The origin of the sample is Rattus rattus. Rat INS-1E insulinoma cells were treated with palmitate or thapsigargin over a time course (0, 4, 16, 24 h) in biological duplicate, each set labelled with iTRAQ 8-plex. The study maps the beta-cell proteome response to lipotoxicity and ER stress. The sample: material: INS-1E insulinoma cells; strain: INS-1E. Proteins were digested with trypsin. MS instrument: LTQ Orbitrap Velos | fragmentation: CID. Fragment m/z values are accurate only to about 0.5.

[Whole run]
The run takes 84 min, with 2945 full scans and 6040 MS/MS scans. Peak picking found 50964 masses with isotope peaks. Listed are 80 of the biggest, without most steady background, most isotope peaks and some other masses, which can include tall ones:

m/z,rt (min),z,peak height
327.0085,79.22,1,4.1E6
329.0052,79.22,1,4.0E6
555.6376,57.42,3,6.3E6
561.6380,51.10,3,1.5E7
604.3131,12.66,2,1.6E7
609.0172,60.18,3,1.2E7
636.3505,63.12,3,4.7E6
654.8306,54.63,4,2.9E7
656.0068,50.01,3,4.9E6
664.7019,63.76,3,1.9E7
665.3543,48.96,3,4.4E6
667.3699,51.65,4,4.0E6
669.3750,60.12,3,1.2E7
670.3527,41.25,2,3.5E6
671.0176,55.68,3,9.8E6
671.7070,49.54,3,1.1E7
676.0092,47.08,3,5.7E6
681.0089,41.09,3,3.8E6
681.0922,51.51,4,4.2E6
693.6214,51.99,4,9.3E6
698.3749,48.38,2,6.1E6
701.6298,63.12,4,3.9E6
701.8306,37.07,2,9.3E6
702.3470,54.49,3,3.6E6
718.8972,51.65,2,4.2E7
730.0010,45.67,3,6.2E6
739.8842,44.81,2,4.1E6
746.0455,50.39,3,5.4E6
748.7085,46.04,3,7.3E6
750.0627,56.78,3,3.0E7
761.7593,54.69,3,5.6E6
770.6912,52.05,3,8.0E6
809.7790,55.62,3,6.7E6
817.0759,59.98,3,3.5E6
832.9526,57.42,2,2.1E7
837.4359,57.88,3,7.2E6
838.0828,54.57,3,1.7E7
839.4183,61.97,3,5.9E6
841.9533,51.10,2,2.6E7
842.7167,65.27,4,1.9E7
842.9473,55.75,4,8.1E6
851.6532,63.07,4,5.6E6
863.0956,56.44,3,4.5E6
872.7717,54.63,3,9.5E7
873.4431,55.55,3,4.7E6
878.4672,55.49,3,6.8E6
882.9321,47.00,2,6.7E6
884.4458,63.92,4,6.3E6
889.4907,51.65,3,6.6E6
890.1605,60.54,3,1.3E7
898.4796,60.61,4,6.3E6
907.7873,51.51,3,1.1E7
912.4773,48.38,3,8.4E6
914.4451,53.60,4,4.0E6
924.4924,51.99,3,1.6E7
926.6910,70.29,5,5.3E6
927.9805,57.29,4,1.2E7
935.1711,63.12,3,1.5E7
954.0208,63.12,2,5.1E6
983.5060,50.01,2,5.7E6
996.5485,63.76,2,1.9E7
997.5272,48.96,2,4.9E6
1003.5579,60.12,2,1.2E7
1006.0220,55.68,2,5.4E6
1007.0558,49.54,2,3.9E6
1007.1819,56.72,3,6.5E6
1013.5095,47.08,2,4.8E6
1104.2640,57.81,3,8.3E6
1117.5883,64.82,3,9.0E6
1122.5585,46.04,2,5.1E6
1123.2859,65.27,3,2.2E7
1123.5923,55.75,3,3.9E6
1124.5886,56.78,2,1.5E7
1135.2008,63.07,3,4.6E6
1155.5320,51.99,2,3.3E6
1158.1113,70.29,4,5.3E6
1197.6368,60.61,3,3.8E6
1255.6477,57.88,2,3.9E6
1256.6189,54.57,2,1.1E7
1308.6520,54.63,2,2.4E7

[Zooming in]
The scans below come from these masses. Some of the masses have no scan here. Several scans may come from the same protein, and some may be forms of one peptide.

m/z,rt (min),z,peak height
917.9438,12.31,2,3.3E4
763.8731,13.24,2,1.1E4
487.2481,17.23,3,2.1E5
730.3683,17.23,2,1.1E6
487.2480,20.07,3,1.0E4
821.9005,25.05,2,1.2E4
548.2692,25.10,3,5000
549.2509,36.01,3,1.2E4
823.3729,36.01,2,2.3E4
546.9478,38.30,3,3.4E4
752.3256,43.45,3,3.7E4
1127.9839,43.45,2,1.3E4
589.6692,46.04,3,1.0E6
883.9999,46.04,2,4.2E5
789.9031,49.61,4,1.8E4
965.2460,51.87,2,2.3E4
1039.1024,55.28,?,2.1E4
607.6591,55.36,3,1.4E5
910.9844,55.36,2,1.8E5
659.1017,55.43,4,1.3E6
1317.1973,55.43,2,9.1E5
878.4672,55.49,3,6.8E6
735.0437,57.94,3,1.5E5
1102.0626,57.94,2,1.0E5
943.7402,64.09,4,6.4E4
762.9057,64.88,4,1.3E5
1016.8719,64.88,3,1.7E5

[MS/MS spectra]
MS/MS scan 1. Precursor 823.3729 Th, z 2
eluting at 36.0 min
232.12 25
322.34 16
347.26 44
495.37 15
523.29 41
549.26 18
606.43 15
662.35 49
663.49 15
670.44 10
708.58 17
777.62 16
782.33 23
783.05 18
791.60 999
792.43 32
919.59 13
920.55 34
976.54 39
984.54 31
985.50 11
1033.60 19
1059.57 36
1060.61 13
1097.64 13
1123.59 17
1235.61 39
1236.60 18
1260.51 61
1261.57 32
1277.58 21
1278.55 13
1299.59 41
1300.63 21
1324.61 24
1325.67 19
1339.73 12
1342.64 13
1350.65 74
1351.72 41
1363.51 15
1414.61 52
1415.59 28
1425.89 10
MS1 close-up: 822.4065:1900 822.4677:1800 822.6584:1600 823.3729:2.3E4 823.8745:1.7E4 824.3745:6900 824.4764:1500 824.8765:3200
Fragment matches: y2+ = 232.12; y3+ = 347.26; y5+ = 549.26; y6+ = 662.35; y7+ = 791.60; y10+ = 976.54; b1+ = 523.29; b6+ = 984.54; b9+ = 1299.59; b10+ = 1414.61; y6+ 13C = 663.49; y7+ 13C = 792.43; b6+ 13C = 985.50; b9+ 13C = 1300.63; b10+ 13C = 1415.59
Interpretation: (itraq8)-W(diox)M(ox)GGAELSDDGR 0.90

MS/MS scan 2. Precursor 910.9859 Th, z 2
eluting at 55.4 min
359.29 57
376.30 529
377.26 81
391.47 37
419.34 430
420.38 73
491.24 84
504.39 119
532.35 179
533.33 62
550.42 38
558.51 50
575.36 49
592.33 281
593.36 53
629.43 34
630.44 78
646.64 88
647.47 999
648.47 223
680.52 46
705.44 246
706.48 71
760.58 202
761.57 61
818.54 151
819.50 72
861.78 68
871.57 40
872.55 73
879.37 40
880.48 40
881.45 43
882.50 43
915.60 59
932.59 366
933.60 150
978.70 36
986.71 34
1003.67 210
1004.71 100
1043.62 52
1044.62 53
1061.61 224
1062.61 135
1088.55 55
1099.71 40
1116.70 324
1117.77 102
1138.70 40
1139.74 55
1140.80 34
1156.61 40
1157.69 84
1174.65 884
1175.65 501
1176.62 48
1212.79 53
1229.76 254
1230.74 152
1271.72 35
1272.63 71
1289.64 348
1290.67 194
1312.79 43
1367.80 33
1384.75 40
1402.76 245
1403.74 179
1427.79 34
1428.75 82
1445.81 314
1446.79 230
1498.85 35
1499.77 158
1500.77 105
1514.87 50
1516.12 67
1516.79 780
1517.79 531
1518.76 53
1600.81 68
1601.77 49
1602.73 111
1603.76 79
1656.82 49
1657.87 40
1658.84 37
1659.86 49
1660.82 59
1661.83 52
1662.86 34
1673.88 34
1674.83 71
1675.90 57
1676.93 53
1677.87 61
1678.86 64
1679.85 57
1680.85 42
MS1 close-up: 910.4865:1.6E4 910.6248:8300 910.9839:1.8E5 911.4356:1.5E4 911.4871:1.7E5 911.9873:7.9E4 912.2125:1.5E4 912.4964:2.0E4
Fragment matches: y3+ = 376.30; y4+ = 491.24; y5+ = 592.33; y6+ = 705.44; y7+ = 818.54; y8+ = 932.59; y9+ = 1061.61; y10+ = 1174.65; y11+ = 1289.64; y12+ = 1402.76; b1+ = 419.34; b2+ = 532.35; b3+ = 647.47; b4+ = 760.58; b6+ = 1003.67; b7+ = 1116.70; b8+ = 1229.76; b10+ = 1445.81; y3-NH3+ = 359.29; y5-NH3+ = 575.36; y8-NH3+ = 915.60; y9-H2O+ = 1043.62; y9-NH3+ = 1044.62; y10-H2O+ = 1156.61; y10-NH3+ = 1157.69; y11-H2O+ = 1271.72; y11-NH3+ = 1272.63; y12-H2O+ = 1384.75; b3-H2O+ = 629.43; b3-NH3+ = 630.44; b5-H2O+ = 871.57; b5-NH3+ = 872.55; b7-NH3+ = 1099.71; b8-NH3+ = 1212.79; b9-H2O+ = 1312.79; b10-H2O+ = 1427.79; b10-NH3+ = 1428.75; b11-H2O+ = 1514.87; a1+ = 391.47; a2+ = 504.39; y3+ 13C = 377.26; b1+ 13C = 420.38; b2+ 13C = 533.33; y5+ 13C = 593.36; b3+ 13C = 648.47; y6+ 13C = 706.48; b4+ 13C = 761.57; y7+ 13C = 819.50; y8+ 13C = 933.60; b6+ 13C = 1004.71; y9+ 13C = 1062.61; b7+ 13C = 1117.77; y10+ 13C = 1175.65; b8+ 13C = 1230.74; y11+ 13C = 1290.67; y12+ 13C = 1403.74; b10+ 13C = 1446.79
Interpretation: (itraq8)-NLDLENLITDSNR 0.99

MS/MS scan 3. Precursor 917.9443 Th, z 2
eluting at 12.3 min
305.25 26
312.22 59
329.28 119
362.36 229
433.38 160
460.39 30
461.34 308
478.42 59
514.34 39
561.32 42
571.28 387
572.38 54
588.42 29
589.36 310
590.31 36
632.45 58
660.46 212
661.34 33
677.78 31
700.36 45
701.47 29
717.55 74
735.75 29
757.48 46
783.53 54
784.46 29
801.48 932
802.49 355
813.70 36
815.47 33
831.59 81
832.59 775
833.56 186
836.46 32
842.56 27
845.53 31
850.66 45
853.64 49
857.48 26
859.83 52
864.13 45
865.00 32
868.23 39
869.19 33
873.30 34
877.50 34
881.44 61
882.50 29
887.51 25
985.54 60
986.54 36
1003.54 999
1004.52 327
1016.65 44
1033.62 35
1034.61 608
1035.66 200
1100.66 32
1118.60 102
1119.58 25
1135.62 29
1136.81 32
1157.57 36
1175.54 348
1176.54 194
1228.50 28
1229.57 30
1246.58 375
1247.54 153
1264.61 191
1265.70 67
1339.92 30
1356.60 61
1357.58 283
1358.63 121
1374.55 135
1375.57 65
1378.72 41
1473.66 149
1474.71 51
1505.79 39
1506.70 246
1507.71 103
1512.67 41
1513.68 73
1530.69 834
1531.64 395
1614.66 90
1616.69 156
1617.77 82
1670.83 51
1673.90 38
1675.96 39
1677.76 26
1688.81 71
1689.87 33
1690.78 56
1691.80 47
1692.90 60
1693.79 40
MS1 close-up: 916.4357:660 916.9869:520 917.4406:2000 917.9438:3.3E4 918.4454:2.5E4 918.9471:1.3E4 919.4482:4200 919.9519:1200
Fragment matches: y3+ = 329.28; y5+ = 514.34; y6+ = 571.28; y8+ = 801.48; y10+ = 1003.54; y12+ = 1175.54; y12++ = 588.42; y13+ = 1246.58; y14+ = 1374.55; y15+ = 1473.66; b1+ = 362.36; b2+ = 461.34; b3+ = 589.36; b4+ = 660.46; b5+ = 717.55; b6+ = 832.59; b8+ = 1034.61; b9+ = 1135.62; b10+ = 1264.61; b12+ = 1378.72; b13+ = 1506.70; y3-NH3+ = 312.22; y10-H2O+ = 985.54; y12-H2O+ = 1157.57; y13-H2O+ = 1228.50; y13-NH3+ = 1229.57; y14-H2O+ = 1356.60; y14-NH3+ = 1357.58; b6-NH3+ = 815.47; a2+ = 433.38; a3+ = 561.32; a4+ = 632.45; y11+ or b9-NH3+ = 1118.60; b3+ 13C = 590.31; b4+ 13C = 661.34; y8+ 13C = 802.49; b6+ 13C = 833.56; y10+ 13C = 1004.52; b8+ 13C = 1035.66; y12+ 13C = 1176.54; y13+ 13C = 1247.54; b10+ 13C = 1265.70; y14-NH3+ 13C = 1358.63; y14+ 13C = 1375.57; y15+ 13C = 1474.71; b13+ 13C = 1507.71
Interpretation: (itraq8)-GVQAGN(deam)SDTEGGQPGR 0.99

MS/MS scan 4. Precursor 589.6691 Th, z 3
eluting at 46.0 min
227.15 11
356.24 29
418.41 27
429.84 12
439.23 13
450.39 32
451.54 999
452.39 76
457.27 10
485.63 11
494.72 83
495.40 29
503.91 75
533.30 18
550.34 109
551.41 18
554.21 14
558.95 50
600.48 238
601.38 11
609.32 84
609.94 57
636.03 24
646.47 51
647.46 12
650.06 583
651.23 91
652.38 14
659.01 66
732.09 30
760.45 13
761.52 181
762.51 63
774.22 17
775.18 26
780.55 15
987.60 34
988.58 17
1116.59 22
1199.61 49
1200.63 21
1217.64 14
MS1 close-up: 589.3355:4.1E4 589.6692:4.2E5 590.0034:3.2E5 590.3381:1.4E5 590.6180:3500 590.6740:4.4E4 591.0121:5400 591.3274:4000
Fragment matches: y1+ = 451.54; y2+ = 550.34; y4+ = 780.55; y6++ = 503.91; b1+ = 418.41; b3+ = 646.47; b4+ = 761.52; b6+ = 987.60; b7+ = 1116.59; b7++ = 558.95; b8+ = 1217.64; b9++ = 659.01; b8-H2O+ = 1199.61; b8-H2O++ = 600.48; b9-H2O++ = 650.06; b6++ or y6-H2O++ = 494.72; y1+ 13C = 452.39; y2+ 13C = 551.41; b3+ 13C = 647.46; b8-H2O+ 13C = 1200.63
Interpretation: (itraq8)-IDIDPEETVK(itraq8) 0.99

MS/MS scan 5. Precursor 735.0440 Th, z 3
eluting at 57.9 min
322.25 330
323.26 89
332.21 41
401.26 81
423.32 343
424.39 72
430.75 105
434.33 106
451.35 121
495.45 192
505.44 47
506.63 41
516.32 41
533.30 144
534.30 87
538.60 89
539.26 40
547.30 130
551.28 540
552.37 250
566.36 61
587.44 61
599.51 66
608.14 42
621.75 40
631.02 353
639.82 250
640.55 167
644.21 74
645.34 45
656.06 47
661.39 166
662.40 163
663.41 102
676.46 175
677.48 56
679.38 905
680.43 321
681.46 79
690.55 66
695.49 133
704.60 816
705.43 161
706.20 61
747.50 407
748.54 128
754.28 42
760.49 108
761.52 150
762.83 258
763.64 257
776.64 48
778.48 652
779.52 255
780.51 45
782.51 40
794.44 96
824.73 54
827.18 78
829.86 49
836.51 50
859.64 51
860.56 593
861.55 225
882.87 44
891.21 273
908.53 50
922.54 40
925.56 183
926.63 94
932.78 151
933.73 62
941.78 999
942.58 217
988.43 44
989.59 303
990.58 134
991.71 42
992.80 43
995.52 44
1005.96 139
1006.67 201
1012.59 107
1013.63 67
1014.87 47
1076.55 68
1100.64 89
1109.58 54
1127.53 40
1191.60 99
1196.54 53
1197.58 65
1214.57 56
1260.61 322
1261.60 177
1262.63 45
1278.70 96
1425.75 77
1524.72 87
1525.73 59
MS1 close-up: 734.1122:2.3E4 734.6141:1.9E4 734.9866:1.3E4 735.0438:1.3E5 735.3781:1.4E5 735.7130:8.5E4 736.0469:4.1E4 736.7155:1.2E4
Fragment matches: y2+ = 322.25; y3+ = 423.32; y4+ = 551.28; y5+ = 679.38; y6+ = 778.48; y7+ = 925.56; y8+ = 1012.59; y9+ = 1127.53; y10+ = 1214.57; b1+ = 434.33; b2+ = 547.30; b3+ = 676.46; b4+ = 747.50; b5+ = 860.56; b6+ = 989.59; b6++ = 495.45; b7+ = 1076.55; b8+ = 1191.60; b9+ = 1278.70; b9++ = 639.82; b10+ = 1425.75; b11+ = 1524.72; b11++ = 762.83; b12++ = 827.18; b13++ = 891.21; b14++ = 941.78; y4-H2O+ = 533.30; y5-H2O+ = 661.39; y6-H2O+ = 760.49; y6-NH3+ = 761.52; y7-NH3+ = 908.53; y8-NH3+ = 995.52; y9-H2O+ = 1109.58; y10-NH3+ = 1197.58; b8-H2O++ = 587.44; b9-H2O++ = 631.02; b10-H2O++ = 704.60; y3+ 13C = 424.39; y4+ 13C = 552.37; b3+ 13C = 677.48; y5+ 13C = 680.43; b4+ 13C = 748.54; y6+ 13C = 779.52; b5+ 13C = 861.55; y7+ 13C = 926.63; b6+ 13C = 990.58; y8+ 13C = 1013.63; b11+ 13C = 1525.73
Interpretation: (itraq8)-EIEAIESDSFVQQTFR 0.99

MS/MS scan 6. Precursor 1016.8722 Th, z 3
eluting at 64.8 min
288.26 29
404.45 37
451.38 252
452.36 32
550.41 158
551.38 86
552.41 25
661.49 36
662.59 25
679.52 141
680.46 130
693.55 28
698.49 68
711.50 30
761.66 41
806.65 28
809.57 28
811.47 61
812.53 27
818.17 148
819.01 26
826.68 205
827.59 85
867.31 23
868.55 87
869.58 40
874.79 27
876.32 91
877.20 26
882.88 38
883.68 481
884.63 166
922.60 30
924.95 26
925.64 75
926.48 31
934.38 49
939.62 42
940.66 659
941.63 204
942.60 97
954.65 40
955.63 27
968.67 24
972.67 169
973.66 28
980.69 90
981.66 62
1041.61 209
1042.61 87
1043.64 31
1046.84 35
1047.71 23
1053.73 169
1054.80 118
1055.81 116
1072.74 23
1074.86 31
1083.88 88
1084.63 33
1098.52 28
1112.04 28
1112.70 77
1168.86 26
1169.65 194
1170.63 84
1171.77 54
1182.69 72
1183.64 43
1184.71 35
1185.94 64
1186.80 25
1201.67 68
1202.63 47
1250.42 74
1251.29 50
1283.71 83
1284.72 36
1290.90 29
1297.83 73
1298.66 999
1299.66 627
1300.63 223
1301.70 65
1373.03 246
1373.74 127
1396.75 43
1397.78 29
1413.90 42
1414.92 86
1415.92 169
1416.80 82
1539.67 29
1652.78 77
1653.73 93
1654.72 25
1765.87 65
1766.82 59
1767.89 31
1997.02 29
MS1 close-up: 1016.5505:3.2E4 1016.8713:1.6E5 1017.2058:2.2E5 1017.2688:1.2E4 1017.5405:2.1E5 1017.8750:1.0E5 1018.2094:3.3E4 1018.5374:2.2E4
Fragment matches: y1+ = 451.38; y2+ = 550.41; y3+ = 679.52; y4+ = 826.68; y6+ = 940.66; y7+ = 1053.73; y8+ = 1182.69; y9+ = 1283.71; y10+ = 1396.75; y14++ = 876.32; b1+ = 404.45; b3+ = 698.49; b6+ = 1041.61; b7+ = 1098.52; b8+ = 1169.65; b9+ = 1298.66; b12+ = 1539.67; b13+ = 1652.78; b14+ = 1765.87; b18++ = 1083.88; y3-H2O+ = 661.49; y6-H2O+ = 922.60; b13-H2O++ = 818.17; y5+ or b14++ = 883.68; y1+ 13C = 452.36; y6+ 13C = 941.63; b6+ 13C = 1042.61; y7+ 13C = 1054.80; b8+ 13C = 1170.63; y8+ 13C = 1183.64; y9+ 13C = 1284.72; b9+ 13C = 1299.66; y10+ 13C = 1397.78; b13+ 13C = 1653.73; b14+ 13C = 1766.82
Interpretation: (itraq8)-VFM(ox)EDVGAEPGSILTELGGFEVK(itraq8) 0.99

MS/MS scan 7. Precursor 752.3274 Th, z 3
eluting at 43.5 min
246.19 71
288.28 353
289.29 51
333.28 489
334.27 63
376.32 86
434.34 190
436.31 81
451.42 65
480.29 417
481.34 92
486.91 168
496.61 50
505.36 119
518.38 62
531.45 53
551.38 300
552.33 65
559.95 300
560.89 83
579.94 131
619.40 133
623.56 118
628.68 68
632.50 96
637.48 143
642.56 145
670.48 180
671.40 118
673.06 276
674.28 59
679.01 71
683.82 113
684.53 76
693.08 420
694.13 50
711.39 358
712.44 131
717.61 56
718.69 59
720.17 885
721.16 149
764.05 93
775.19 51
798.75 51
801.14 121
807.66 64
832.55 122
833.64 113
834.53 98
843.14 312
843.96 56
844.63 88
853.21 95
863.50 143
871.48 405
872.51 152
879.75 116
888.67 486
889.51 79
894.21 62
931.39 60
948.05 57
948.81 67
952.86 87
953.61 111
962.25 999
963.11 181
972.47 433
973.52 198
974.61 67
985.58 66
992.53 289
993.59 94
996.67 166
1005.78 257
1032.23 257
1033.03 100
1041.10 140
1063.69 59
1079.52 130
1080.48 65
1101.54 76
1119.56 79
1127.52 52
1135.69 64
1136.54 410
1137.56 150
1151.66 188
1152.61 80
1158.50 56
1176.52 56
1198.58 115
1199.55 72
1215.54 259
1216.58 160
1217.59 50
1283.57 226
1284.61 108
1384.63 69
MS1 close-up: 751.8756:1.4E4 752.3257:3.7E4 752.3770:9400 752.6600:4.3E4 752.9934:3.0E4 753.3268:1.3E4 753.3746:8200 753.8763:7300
Fragment matches: y2+ = 246.19; y3+ = 333.28; y4+ = 480.29; y5+ = 551.38; y6+ = 711.39; y7+ = 871.48; y7++ = 436.31; y8+ = 972.47; y8++ = 486.91; y9+ = 1119.56; y10+ = 1176.52; y11++ = 632.50; b1+ = 434.34; b2+ = 505.36; b3+ = 619.40; b5+ = 863.50; b6+ = 992.53; b7+ = 1079.52; b8+ = 1136.54; b9+ = 1283.57; b9++ = 642.56; b10+ = 1384.63; b10++ = 693.08; b12++ = 853.21; b13++ = 888.67; b14++ = 962.25; b15++ = 1005.78; b16++ = 1041.10; y9-H2O+ = 1101.54; y10-H2O+ = 1158.50; y10-H2O++ = 579.94; b8-H2O++ = 559.95; b10-H2O++ = 683.82; b11-H2O++ = 764.05; b15-H2O++ = 996.67; b16-H2O++ = 1032.23; y4+ 13C = 481.34; y5+ 13C = 552.33; y6+ 13C = 712.44; y7+ 13C = 872.51; y8+ 13C = 973.52; b6+ 13C = 993.59; b7+ 13C = 1080.48; b8+ 13C = 1137.56; b9+ 13C = 1284.61
Interpretation: (itraq8)-EANEDESGFTC(cam)C(cam)AFSAR 0.99

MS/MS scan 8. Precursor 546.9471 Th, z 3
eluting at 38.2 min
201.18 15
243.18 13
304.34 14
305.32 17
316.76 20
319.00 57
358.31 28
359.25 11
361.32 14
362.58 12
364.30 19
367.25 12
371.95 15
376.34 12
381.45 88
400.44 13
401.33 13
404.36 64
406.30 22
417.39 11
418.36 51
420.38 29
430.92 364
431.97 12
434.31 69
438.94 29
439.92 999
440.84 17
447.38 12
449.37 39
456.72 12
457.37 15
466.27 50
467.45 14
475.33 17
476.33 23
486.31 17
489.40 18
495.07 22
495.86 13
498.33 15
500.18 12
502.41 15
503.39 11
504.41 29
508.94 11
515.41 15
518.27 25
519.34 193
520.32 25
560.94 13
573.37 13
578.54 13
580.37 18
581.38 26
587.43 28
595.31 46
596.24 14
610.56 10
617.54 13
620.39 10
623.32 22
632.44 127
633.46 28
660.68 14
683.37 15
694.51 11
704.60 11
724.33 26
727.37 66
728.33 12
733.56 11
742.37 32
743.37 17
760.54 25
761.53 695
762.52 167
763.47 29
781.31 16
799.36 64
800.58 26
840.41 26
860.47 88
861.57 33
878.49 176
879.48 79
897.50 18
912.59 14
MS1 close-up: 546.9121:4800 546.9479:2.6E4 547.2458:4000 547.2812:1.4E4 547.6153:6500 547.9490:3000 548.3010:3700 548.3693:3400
Fragment matches: none made
Interpretation: no reliable match

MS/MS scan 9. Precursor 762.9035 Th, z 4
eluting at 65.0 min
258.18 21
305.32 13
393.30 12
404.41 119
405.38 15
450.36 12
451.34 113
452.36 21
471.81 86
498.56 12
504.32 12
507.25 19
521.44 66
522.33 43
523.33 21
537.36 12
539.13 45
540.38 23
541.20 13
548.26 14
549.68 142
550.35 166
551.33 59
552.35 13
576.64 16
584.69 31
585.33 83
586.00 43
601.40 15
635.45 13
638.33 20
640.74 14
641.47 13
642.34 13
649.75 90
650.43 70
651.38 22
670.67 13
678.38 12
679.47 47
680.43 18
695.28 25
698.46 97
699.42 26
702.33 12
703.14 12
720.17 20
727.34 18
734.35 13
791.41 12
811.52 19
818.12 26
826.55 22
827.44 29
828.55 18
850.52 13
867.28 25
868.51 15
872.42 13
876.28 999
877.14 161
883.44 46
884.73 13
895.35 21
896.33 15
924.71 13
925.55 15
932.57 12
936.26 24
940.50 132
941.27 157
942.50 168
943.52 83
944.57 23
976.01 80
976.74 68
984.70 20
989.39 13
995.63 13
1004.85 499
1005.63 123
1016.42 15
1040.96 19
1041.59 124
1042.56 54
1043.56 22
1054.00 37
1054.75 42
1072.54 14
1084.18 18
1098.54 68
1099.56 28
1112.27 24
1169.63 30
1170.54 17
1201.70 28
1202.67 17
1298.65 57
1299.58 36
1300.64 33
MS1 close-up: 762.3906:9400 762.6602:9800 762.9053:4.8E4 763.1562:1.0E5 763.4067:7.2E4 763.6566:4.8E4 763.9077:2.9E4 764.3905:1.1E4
The same neutral mass as scan 6, in a different charge state and at about the same time. The peaks in common include scan 6's b7+, b8+, b9+, y1+, y2+, y3+, y4+ and y14++.
Fragment matches: y1+ = 451.34; y2+ = 550.35; y3+ = 679.47; y4+ = 826.55; y14++ = 876.28; y16++ = 976.01; y17++ = 1004.85; b1+ = 404.41; b3+ = 698.46; b5+ = 942.50; b5++ = 471.81; b6+ = 1041.59; b7+ = 1098.54; b8+ = 1169.63; b8++ = 585.33; b9+ = 1298.65; b9++ = 649.75; y6+ or y15++ = 940.50; b1+ 13C = 405.38; y1+ 13C = 452.36; b3+ 13C = 699.42; b5+ 13C = 943.52; b6+ 13C = 1042.56; b7+ 13C = 1099.56; b8+ 13C = 1170.54
Interpretation: (itraq8)-VFM(ox)EDVGAEPGSILTELGGFEVK(itraq8) 0.99

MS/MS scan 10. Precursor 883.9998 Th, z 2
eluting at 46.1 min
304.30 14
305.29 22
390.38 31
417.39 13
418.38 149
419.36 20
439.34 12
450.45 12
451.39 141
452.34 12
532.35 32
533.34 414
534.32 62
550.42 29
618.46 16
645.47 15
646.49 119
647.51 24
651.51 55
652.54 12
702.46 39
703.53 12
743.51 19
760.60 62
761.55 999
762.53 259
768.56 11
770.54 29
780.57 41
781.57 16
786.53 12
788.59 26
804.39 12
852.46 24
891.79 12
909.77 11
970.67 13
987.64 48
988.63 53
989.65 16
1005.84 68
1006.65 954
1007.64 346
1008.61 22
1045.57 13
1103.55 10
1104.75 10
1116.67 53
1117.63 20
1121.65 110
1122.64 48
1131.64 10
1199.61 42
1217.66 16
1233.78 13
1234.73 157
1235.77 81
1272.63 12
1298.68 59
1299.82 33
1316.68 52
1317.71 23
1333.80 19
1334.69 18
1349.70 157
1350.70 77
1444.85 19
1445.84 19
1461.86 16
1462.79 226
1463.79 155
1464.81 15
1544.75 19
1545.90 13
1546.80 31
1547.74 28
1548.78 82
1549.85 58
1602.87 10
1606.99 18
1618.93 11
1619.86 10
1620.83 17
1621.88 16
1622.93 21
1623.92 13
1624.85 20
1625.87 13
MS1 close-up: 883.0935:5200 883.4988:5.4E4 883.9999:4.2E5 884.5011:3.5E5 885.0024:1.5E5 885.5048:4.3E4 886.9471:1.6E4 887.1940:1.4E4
Same neutral mass as scan 4, at another charge and at about the same time. Shared peaks include that scan's b1+, b3+, b4+, b6+, b7+, y1+, y2+ and y4+.
Fragment matches: y1+ = 451.39; y2+ = 550.42; y3+ = 651.51; y4+ = 780.57; y6+ = 1006.65; y7+ = 1121.65; y8+ = 1234.73; y9+ = 1349.70; b1+ = 418.38; b2+ = 533.34; b3+ = 646.49; b4+ = 761.55; b6+ = 987.64; b7+ = 1116.67; b9+ = 1316.68; y2-H2O+ = 532.35; y6-H2O+ = 988.63; b8-H2O+ = 1199.61; b9-H2O+ = 1298.68; a1+ = 390.38; b1+ 13C = 419.36; y1+ 13C = 452.34; b2+ 13C = 534.32; b3+ 13C = 647.51; y3+ 13C = 652.54; y4+ 13C = 781.57; y6+ 13C = 1007.64; b7+ 13C = 1117.63; y7+ 13C = 1122.64; y8+ 13C = 1235.77; b9-H2O+ 13C = 1299.82; b9+ 13C = 1317.71; y9+ 13C = 1350.70
Interpretation: (itraq8)-IDIDPEETVK(itraq8) 0.99

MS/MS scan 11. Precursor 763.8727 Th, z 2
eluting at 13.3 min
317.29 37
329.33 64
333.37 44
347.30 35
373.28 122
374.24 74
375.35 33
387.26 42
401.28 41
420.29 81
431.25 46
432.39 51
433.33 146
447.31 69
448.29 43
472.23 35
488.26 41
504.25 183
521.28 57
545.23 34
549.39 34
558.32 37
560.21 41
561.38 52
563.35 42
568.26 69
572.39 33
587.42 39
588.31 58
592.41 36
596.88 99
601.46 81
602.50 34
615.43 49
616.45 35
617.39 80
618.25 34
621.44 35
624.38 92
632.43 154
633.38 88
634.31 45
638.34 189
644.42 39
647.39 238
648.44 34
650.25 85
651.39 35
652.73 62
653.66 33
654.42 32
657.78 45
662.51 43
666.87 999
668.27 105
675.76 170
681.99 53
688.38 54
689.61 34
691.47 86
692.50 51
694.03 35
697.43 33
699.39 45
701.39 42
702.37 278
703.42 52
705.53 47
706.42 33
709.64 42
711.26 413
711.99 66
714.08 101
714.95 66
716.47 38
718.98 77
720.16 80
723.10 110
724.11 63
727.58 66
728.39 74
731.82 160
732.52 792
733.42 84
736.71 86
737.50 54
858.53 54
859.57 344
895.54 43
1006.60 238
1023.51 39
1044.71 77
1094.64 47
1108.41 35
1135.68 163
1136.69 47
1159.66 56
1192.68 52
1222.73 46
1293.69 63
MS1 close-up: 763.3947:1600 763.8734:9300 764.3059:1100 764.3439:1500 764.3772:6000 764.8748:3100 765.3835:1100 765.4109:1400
Fragment matches: y6+ = 521.28; y7+ = 668.27; y9+ = 895.54; y10+ = 1023.51; b1+ = 433.33; b2+ = 504.25; b3+ = 632.43; b5+ = 859.57; b6+ = 1006.60; b7+ = 1135.68; b8+ = 1192.68; b9+ = 1293.69; y7-H2O+ = 650.25; b3-NH3+ = 615.43; a4+ = 732.52; y7-H2O+ 13C = 651.39; b7+ 13C = 1136.69
Interpretation: (itraq8)-QAQQVM(ox)EGTGAS 0.99

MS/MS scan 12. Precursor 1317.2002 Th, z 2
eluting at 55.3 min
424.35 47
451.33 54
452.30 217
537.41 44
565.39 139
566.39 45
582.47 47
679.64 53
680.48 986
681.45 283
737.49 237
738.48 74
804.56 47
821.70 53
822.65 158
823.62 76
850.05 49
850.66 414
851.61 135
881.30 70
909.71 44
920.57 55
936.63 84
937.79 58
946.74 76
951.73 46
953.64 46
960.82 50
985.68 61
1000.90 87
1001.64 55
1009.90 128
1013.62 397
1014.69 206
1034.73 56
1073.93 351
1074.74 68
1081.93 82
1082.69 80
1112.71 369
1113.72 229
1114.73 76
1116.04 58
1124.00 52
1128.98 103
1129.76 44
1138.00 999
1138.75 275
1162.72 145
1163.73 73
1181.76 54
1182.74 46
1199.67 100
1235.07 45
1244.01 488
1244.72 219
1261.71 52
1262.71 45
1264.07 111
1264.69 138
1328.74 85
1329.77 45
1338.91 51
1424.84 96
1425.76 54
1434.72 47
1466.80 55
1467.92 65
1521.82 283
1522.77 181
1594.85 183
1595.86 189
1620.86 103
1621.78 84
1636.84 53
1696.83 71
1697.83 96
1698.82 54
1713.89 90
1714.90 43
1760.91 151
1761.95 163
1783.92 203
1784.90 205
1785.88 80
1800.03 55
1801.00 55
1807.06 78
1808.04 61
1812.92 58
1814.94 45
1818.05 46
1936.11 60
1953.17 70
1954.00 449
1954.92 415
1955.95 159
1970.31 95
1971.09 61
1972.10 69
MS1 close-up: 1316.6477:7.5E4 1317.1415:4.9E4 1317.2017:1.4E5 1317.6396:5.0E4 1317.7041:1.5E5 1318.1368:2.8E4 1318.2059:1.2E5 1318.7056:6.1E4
Fragment matches: y10+ = 1434.72; y11+ = 1521.82; y12+ = 1620.86; y13+ = 1783.92; y15+ = 1954.00; b1+ = 452.30; b2+ = 565.39; b3+ = 680.48; b4+ = 737.49; b5+ = 850.66; b6+ = 1013.62; b7+ = 1112.71; b8+ = 1199.67; b9+ = 1328.74; b10+ = 1760.91; b11+ = 1818.05; b13++ = 1009.90; b14++ = 1073.93; b15++ = 1138.00; b17++ = 1244.01; y15-H2O+ = 1936.11; b8-H2O+ = 1181.76; b11-H2O+ = 1800.03; a1+ = 424.35; a2+ = 537.41; a5+ = 822.65; a6+ = 985.68; b2+ 13C = 566.39; b3+ 13C = 681.45; b4+ 13C = 738.48; b5+ 13C = 851.61; b6+ 13C = 1014.69; b7+ 13C = 1113.72; b8-H2O+ 13C = 1182.74; b9+ 13C = 1329.77; y11+ 13C = 1522.77; y12+ 13C = 1621.78; b10+ 13C = 1761.95; y13+ 13C = 1784.90; y15+ 13C = 1954.92
Interpretation: (itraq8)-FLDGIYVSEK(itraq8)GTVQQPDE 0.99

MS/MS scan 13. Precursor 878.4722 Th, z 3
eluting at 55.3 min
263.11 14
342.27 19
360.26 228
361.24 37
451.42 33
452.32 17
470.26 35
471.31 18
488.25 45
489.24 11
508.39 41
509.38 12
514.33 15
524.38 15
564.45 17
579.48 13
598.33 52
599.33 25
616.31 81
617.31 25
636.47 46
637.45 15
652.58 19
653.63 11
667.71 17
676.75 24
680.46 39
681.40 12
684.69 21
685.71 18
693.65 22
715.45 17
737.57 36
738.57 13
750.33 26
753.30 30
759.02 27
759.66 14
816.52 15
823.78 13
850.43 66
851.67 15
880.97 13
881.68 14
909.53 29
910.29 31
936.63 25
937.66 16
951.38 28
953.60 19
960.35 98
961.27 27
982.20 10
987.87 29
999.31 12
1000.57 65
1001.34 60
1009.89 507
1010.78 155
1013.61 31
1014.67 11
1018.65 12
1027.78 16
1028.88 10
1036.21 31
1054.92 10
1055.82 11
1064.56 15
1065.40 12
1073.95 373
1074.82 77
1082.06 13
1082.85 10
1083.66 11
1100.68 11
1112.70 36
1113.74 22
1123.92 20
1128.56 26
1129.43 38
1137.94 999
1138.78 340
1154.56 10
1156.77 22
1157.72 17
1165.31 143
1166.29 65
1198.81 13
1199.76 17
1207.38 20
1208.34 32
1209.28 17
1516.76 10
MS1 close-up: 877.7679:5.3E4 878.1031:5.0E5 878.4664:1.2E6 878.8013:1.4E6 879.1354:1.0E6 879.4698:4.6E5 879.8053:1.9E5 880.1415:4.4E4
The same neutral mass as scan 12, in a different charge state and at about the same time. Shared peaks include scan 12's b3+, b4+, b5+, b6+, b7+, b13++, b14++ and b15++.
Fragment matches: y3+ = 360.26; y4+ = 488.25; y5+ = 616.31; b3+ = 680.46; b4+ = 737.57; b5+ = 850.43; b6+ = 1013.61; b7+ = 1112.70; b11++ = 909.53; b12++ = 960.35; b13++ = 1009.89; b14++ = 1073.95; b15++ = 1137.94; y4-H2O+ = 470.26; y5-H2O+ = 598.33; y3+ 13C = 361.24; y4+ 13C = 489.24; y5+ 13C = 617.31; b3+ 13C = 681.40; b4+ 13C = 738.57; b6+ 13C = 1014.67; b7+ 13C = 1113.74
Interpretation: (itraq8)-FLDGIYVSEK(itraq8)GTVQQPDE 0.90

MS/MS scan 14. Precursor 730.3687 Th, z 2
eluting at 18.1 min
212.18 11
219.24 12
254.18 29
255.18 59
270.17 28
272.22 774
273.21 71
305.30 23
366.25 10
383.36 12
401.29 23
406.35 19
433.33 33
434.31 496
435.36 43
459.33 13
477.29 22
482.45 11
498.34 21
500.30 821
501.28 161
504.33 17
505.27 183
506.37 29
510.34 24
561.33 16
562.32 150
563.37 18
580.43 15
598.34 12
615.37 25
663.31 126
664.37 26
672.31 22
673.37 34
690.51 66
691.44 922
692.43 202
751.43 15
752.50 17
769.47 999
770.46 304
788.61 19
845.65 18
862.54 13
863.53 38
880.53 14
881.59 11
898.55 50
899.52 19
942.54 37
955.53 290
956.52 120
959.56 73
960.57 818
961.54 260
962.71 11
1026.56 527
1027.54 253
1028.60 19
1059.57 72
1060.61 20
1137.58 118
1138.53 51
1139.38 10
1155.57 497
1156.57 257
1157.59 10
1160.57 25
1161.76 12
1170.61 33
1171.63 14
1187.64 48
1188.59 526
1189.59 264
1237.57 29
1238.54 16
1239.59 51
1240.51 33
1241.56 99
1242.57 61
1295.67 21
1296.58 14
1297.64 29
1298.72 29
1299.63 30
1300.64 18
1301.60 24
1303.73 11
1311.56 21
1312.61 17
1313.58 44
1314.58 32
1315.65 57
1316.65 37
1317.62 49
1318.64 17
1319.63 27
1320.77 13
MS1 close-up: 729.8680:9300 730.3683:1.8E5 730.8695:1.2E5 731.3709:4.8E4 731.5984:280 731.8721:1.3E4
Fragment matches: y2+ = 272.22; y3+ = 401.29; y4+ = 500.30; y5+ = 615.37; y6+ = 672.31; y7+ = 769.47; y8+ = 898.55; y9+ = 955.53; y10+ = 1026.56; b1+ = 434.31; b2+ = 505.27; b3+ = 562.32; b4+ = 691.44; b7+ = 960.57; b8+ = 1059.57; b9+ = 1188.59; y2-H2O+ = 254.18; y2-NH3+ = 255.18; b4-H2O+ = 673.37; b7-H2O+ = 942.54; b9-H2O+ = 1170.61; a2+ = 477.29; a4+ = 663.31; b1+ 13C = 435.36; y4+ 13C = 501.28; b2+ 13C = 506.37; b3+ 13C = 563.37; b4+ 13C = 692.43; y7+ 13C = 770.46; y8+ 13C = 899.52; y9+ 13C = 956.52; b7+ 13C = 961.54; y10+ 13C = 1027.54; b8+ 13C = 1060.61; b9-H2O+ 13C = 1171.63; b9+ 13C = 1189.59
Interpretation: (itraq8)-EAGEPGDVEPR 0.99

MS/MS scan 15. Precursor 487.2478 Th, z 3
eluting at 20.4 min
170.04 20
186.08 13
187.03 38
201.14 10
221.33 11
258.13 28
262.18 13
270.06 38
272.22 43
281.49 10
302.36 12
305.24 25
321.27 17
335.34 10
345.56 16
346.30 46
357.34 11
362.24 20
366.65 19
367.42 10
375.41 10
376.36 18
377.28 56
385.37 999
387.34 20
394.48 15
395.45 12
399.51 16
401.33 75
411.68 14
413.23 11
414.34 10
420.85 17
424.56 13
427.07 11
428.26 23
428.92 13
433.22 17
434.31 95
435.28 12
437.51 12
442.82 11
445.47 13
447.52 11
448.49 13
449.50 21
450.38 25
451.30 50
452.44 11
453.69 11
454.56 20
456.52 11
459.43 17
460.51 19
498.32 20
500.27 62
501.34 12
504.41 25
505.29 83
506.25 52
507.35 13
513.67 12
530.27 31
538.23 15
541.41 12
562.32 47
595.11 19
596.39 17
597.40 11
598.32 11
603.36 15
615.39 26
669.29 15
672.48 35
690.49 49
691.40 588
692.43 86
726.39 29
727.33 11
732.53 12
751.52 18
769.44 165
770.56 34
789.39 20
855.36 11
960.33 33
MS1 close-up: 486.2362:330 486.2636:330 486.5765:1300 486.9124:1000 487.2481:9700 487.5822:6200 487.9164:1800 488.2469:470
Same neutral mass as scan 14, at another charge, but 2 min later. Recurring here: that scan's b3+, b4+, y2+, y3+, y4+, y5+, y6+ and y7+.
Fragment matches: y2+ = 272.22; y3+ = 401.33; y4+ = 500.27; y5+ = 615.39; y6+ = 672.48; y7+ = 769.44; y7++ = 385.37; b1+ = 434.31; b2+ = 505.29; b3+ = 562.32; b4+ = 691.40; b8++ = 530.27; b1+ 13C = 435.28; y4+ 13C = 501.34; b4+ 13C = 692.43; y7+ 13C = 770.56
Interpretation: (itraq8)-EAGEPGDVEPR 0.99

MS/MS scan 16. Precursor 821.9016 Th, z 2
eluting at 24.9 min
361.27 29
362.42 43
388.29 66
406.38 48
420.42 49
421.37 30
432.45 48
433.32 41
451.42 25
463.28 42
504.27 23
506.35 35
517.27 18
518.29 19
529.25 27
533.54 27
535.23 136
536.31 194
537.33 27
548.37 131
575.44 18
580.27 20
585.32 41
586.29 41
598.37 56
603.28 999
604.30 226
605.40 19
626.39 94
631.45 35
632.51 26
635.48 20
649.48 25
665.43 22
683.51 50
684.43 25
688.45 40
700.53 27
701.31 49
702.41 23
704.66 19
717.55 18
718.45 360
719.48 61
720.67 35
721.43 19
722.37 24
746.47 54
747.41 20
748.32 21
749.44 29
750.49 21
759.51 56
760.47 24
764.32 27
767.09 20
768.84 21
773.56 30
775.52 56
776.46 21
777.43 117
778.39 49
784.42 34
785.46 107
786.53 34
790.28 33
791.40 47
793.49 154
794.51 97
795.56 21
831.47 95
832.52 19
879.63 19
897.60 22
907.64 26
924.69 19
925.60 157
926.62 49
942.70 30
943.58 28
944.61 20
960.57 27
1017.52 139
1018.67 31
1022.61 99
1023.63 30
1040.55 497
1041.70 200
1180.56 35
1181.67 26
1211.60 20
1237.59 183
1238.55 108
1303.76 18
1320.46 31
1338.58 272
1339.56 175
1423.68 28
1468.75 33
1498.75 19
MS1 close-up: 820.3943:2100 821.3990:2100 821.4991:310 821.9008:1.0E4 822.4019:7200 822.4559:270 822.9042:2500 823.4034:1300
Fragment matches: y3+ = 361.27; y6+ = 603.28; y7+ = 718.45; y8+ = 831.47; y9+ = 960.57; y10+ = 1017.52; y11+ = 1180.56; y12+ = 1237.59; b1+ = 406.38; b2+ = 463.28; b3+ = 626.39; b4+ = 683.51; b6+ = 925.60; b7+ = 1040.55; b9+ = 1211.60; b12+ = 1468.75; y5-NH3+ = 529.25; y6-H2O+ = 585.32; y6-NH3+ = 586.29; y7-NH3+ = 701.31; b4-H2O+ = 665.43; b7-H2O+ = 1022.61; a3+ = 598.37; a5+ = 784.42; y6+ 13C = 604.30; b4+ 13C = 684.43; y7-NH3+ 13C = 702.41; y7+ 13C = 719.48; y8+ 13C = 832.52; b6+ 13C = 926.62; y10+ 13C = 1018.67; b7+ 13C = 1041.70; y11+ 13C = 1181.67; y12+ 13C = 1238.55
Interpretation: (itraq8)-TGYGEIN(deam)GNAGER 0.99

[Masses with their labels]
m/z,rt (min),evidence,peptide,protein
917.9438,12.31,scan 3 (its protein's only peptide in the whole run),(itraq8)-GVQAGN(deam)SDTEGGQPGR,Acin1 (rests on one peptide)
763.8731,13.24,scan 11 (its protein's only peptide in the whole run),(itraq8)-QAQQVM(ox)EGTGAS,Cnot1 (rests on one peptide)
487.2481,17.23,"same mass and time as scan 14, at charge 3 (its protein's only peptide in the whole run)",(itraq8)-EAGEPGDVEPR,G3bp1 (rests on one peptide)
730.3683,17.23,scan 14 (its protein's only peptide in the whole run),(itraq8)-EAGEPGDVEPR,G3bp1 (rests on one peptide)
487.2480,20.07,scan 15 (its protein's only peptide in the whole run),(itraq8)-EAGEPGDVEPR,G3bp1 (rests on one peptide)
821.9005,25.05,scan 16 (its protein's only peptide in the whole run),(itraq8)-TGYGEIN(deam)GNAGER,Nufip2 (rests on one peptide)
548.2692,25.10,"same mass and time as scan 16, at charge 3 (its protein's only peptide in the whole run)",(itraq8)-TGYGEIN(deam)GNAGER,Nufip2 (rests on one peptide)
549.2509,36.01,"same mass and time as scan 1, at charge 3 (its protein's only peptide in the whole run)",(itraq8)-W(diox)M(ox)GGAELSDDGR,Prep (rests on one peptide)
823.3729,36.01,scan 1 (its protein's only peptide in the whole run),(itraq8)-W(diox)M(ox)GGAELSDDGR,Prep (rests on one peptide)
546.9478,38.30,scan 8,unlabelled,-
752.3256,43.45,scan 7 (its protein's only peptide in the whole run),(itraq8)-EANEDESGFTC(cam)C(cam)AFSAR,Dcaf1 (rests on one peptide)
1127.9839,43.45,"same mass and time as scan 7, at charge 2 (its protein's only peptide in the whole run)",(itraq8)-EANEDESGFTC(cam)C(cam)AFSAR,Dcaf1 (rests on one peptide)
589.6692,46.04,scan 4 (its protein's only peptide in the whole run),(itraq8)-IDIDPEETVK(itraq8),Rad23b (rests on one peptide)
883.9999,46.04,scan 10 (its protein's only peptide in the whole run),(itraq8)-IDIDPEETVK(itraq8),Rad23b (rests on one peptide)
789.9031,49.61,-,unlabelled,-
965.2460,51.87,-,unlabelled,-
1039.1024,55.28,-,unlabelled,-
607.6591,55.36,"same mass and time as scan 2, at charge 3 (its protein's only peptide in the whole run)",(itraq8)-NLDLENLITDSNR,Copg2 (rests on one peptide)
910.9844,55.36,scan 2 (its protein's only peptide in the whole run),(itraq8)-NLDLENLITDSNR,Copg2 (rests on one peptide)
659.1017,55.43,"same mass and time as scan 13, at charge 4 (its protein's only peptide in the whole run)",(itraq8)-FLDGIYVSEK(itraq8)GTVQQPDE,Rpl9 (rests on one peptide)
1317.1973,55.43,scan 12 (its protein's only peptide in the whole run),(itraq8)-FLDGIYVSEK(itraq8)GTVQQPDE,Rpl9 (rests on one peptide)
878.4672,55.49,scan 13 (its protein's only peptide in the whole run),(itraq8)-FLDGIYVSEK(itraq8)GTVQQPDE,Rpl9 (rests on one peptide)
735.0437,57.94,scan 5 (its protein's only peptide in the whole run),(itraq8)-EIEAIESDSFVQQTFR,Rsrc1 (rests on one peptide)
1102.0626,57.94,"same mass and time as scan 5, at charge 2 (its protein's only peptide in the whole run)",(itraq8)-EIEAIESDSFVQQTFR,Rsrc1 (rests on one peptide)
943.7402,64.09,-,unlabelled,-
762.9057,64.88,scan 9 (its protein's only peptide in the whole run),(itraq8)-VFM(ox)EDVGAEPGSILTELGGFEVK(itraq8),Ubr5 (rests on one peptide)
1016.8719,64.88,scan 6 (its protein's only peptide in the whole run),(itraq8)-VFM(ox)EDVGAEPGSILTELGGFEVK(itraq8),Ubr5 (rests on one peptide)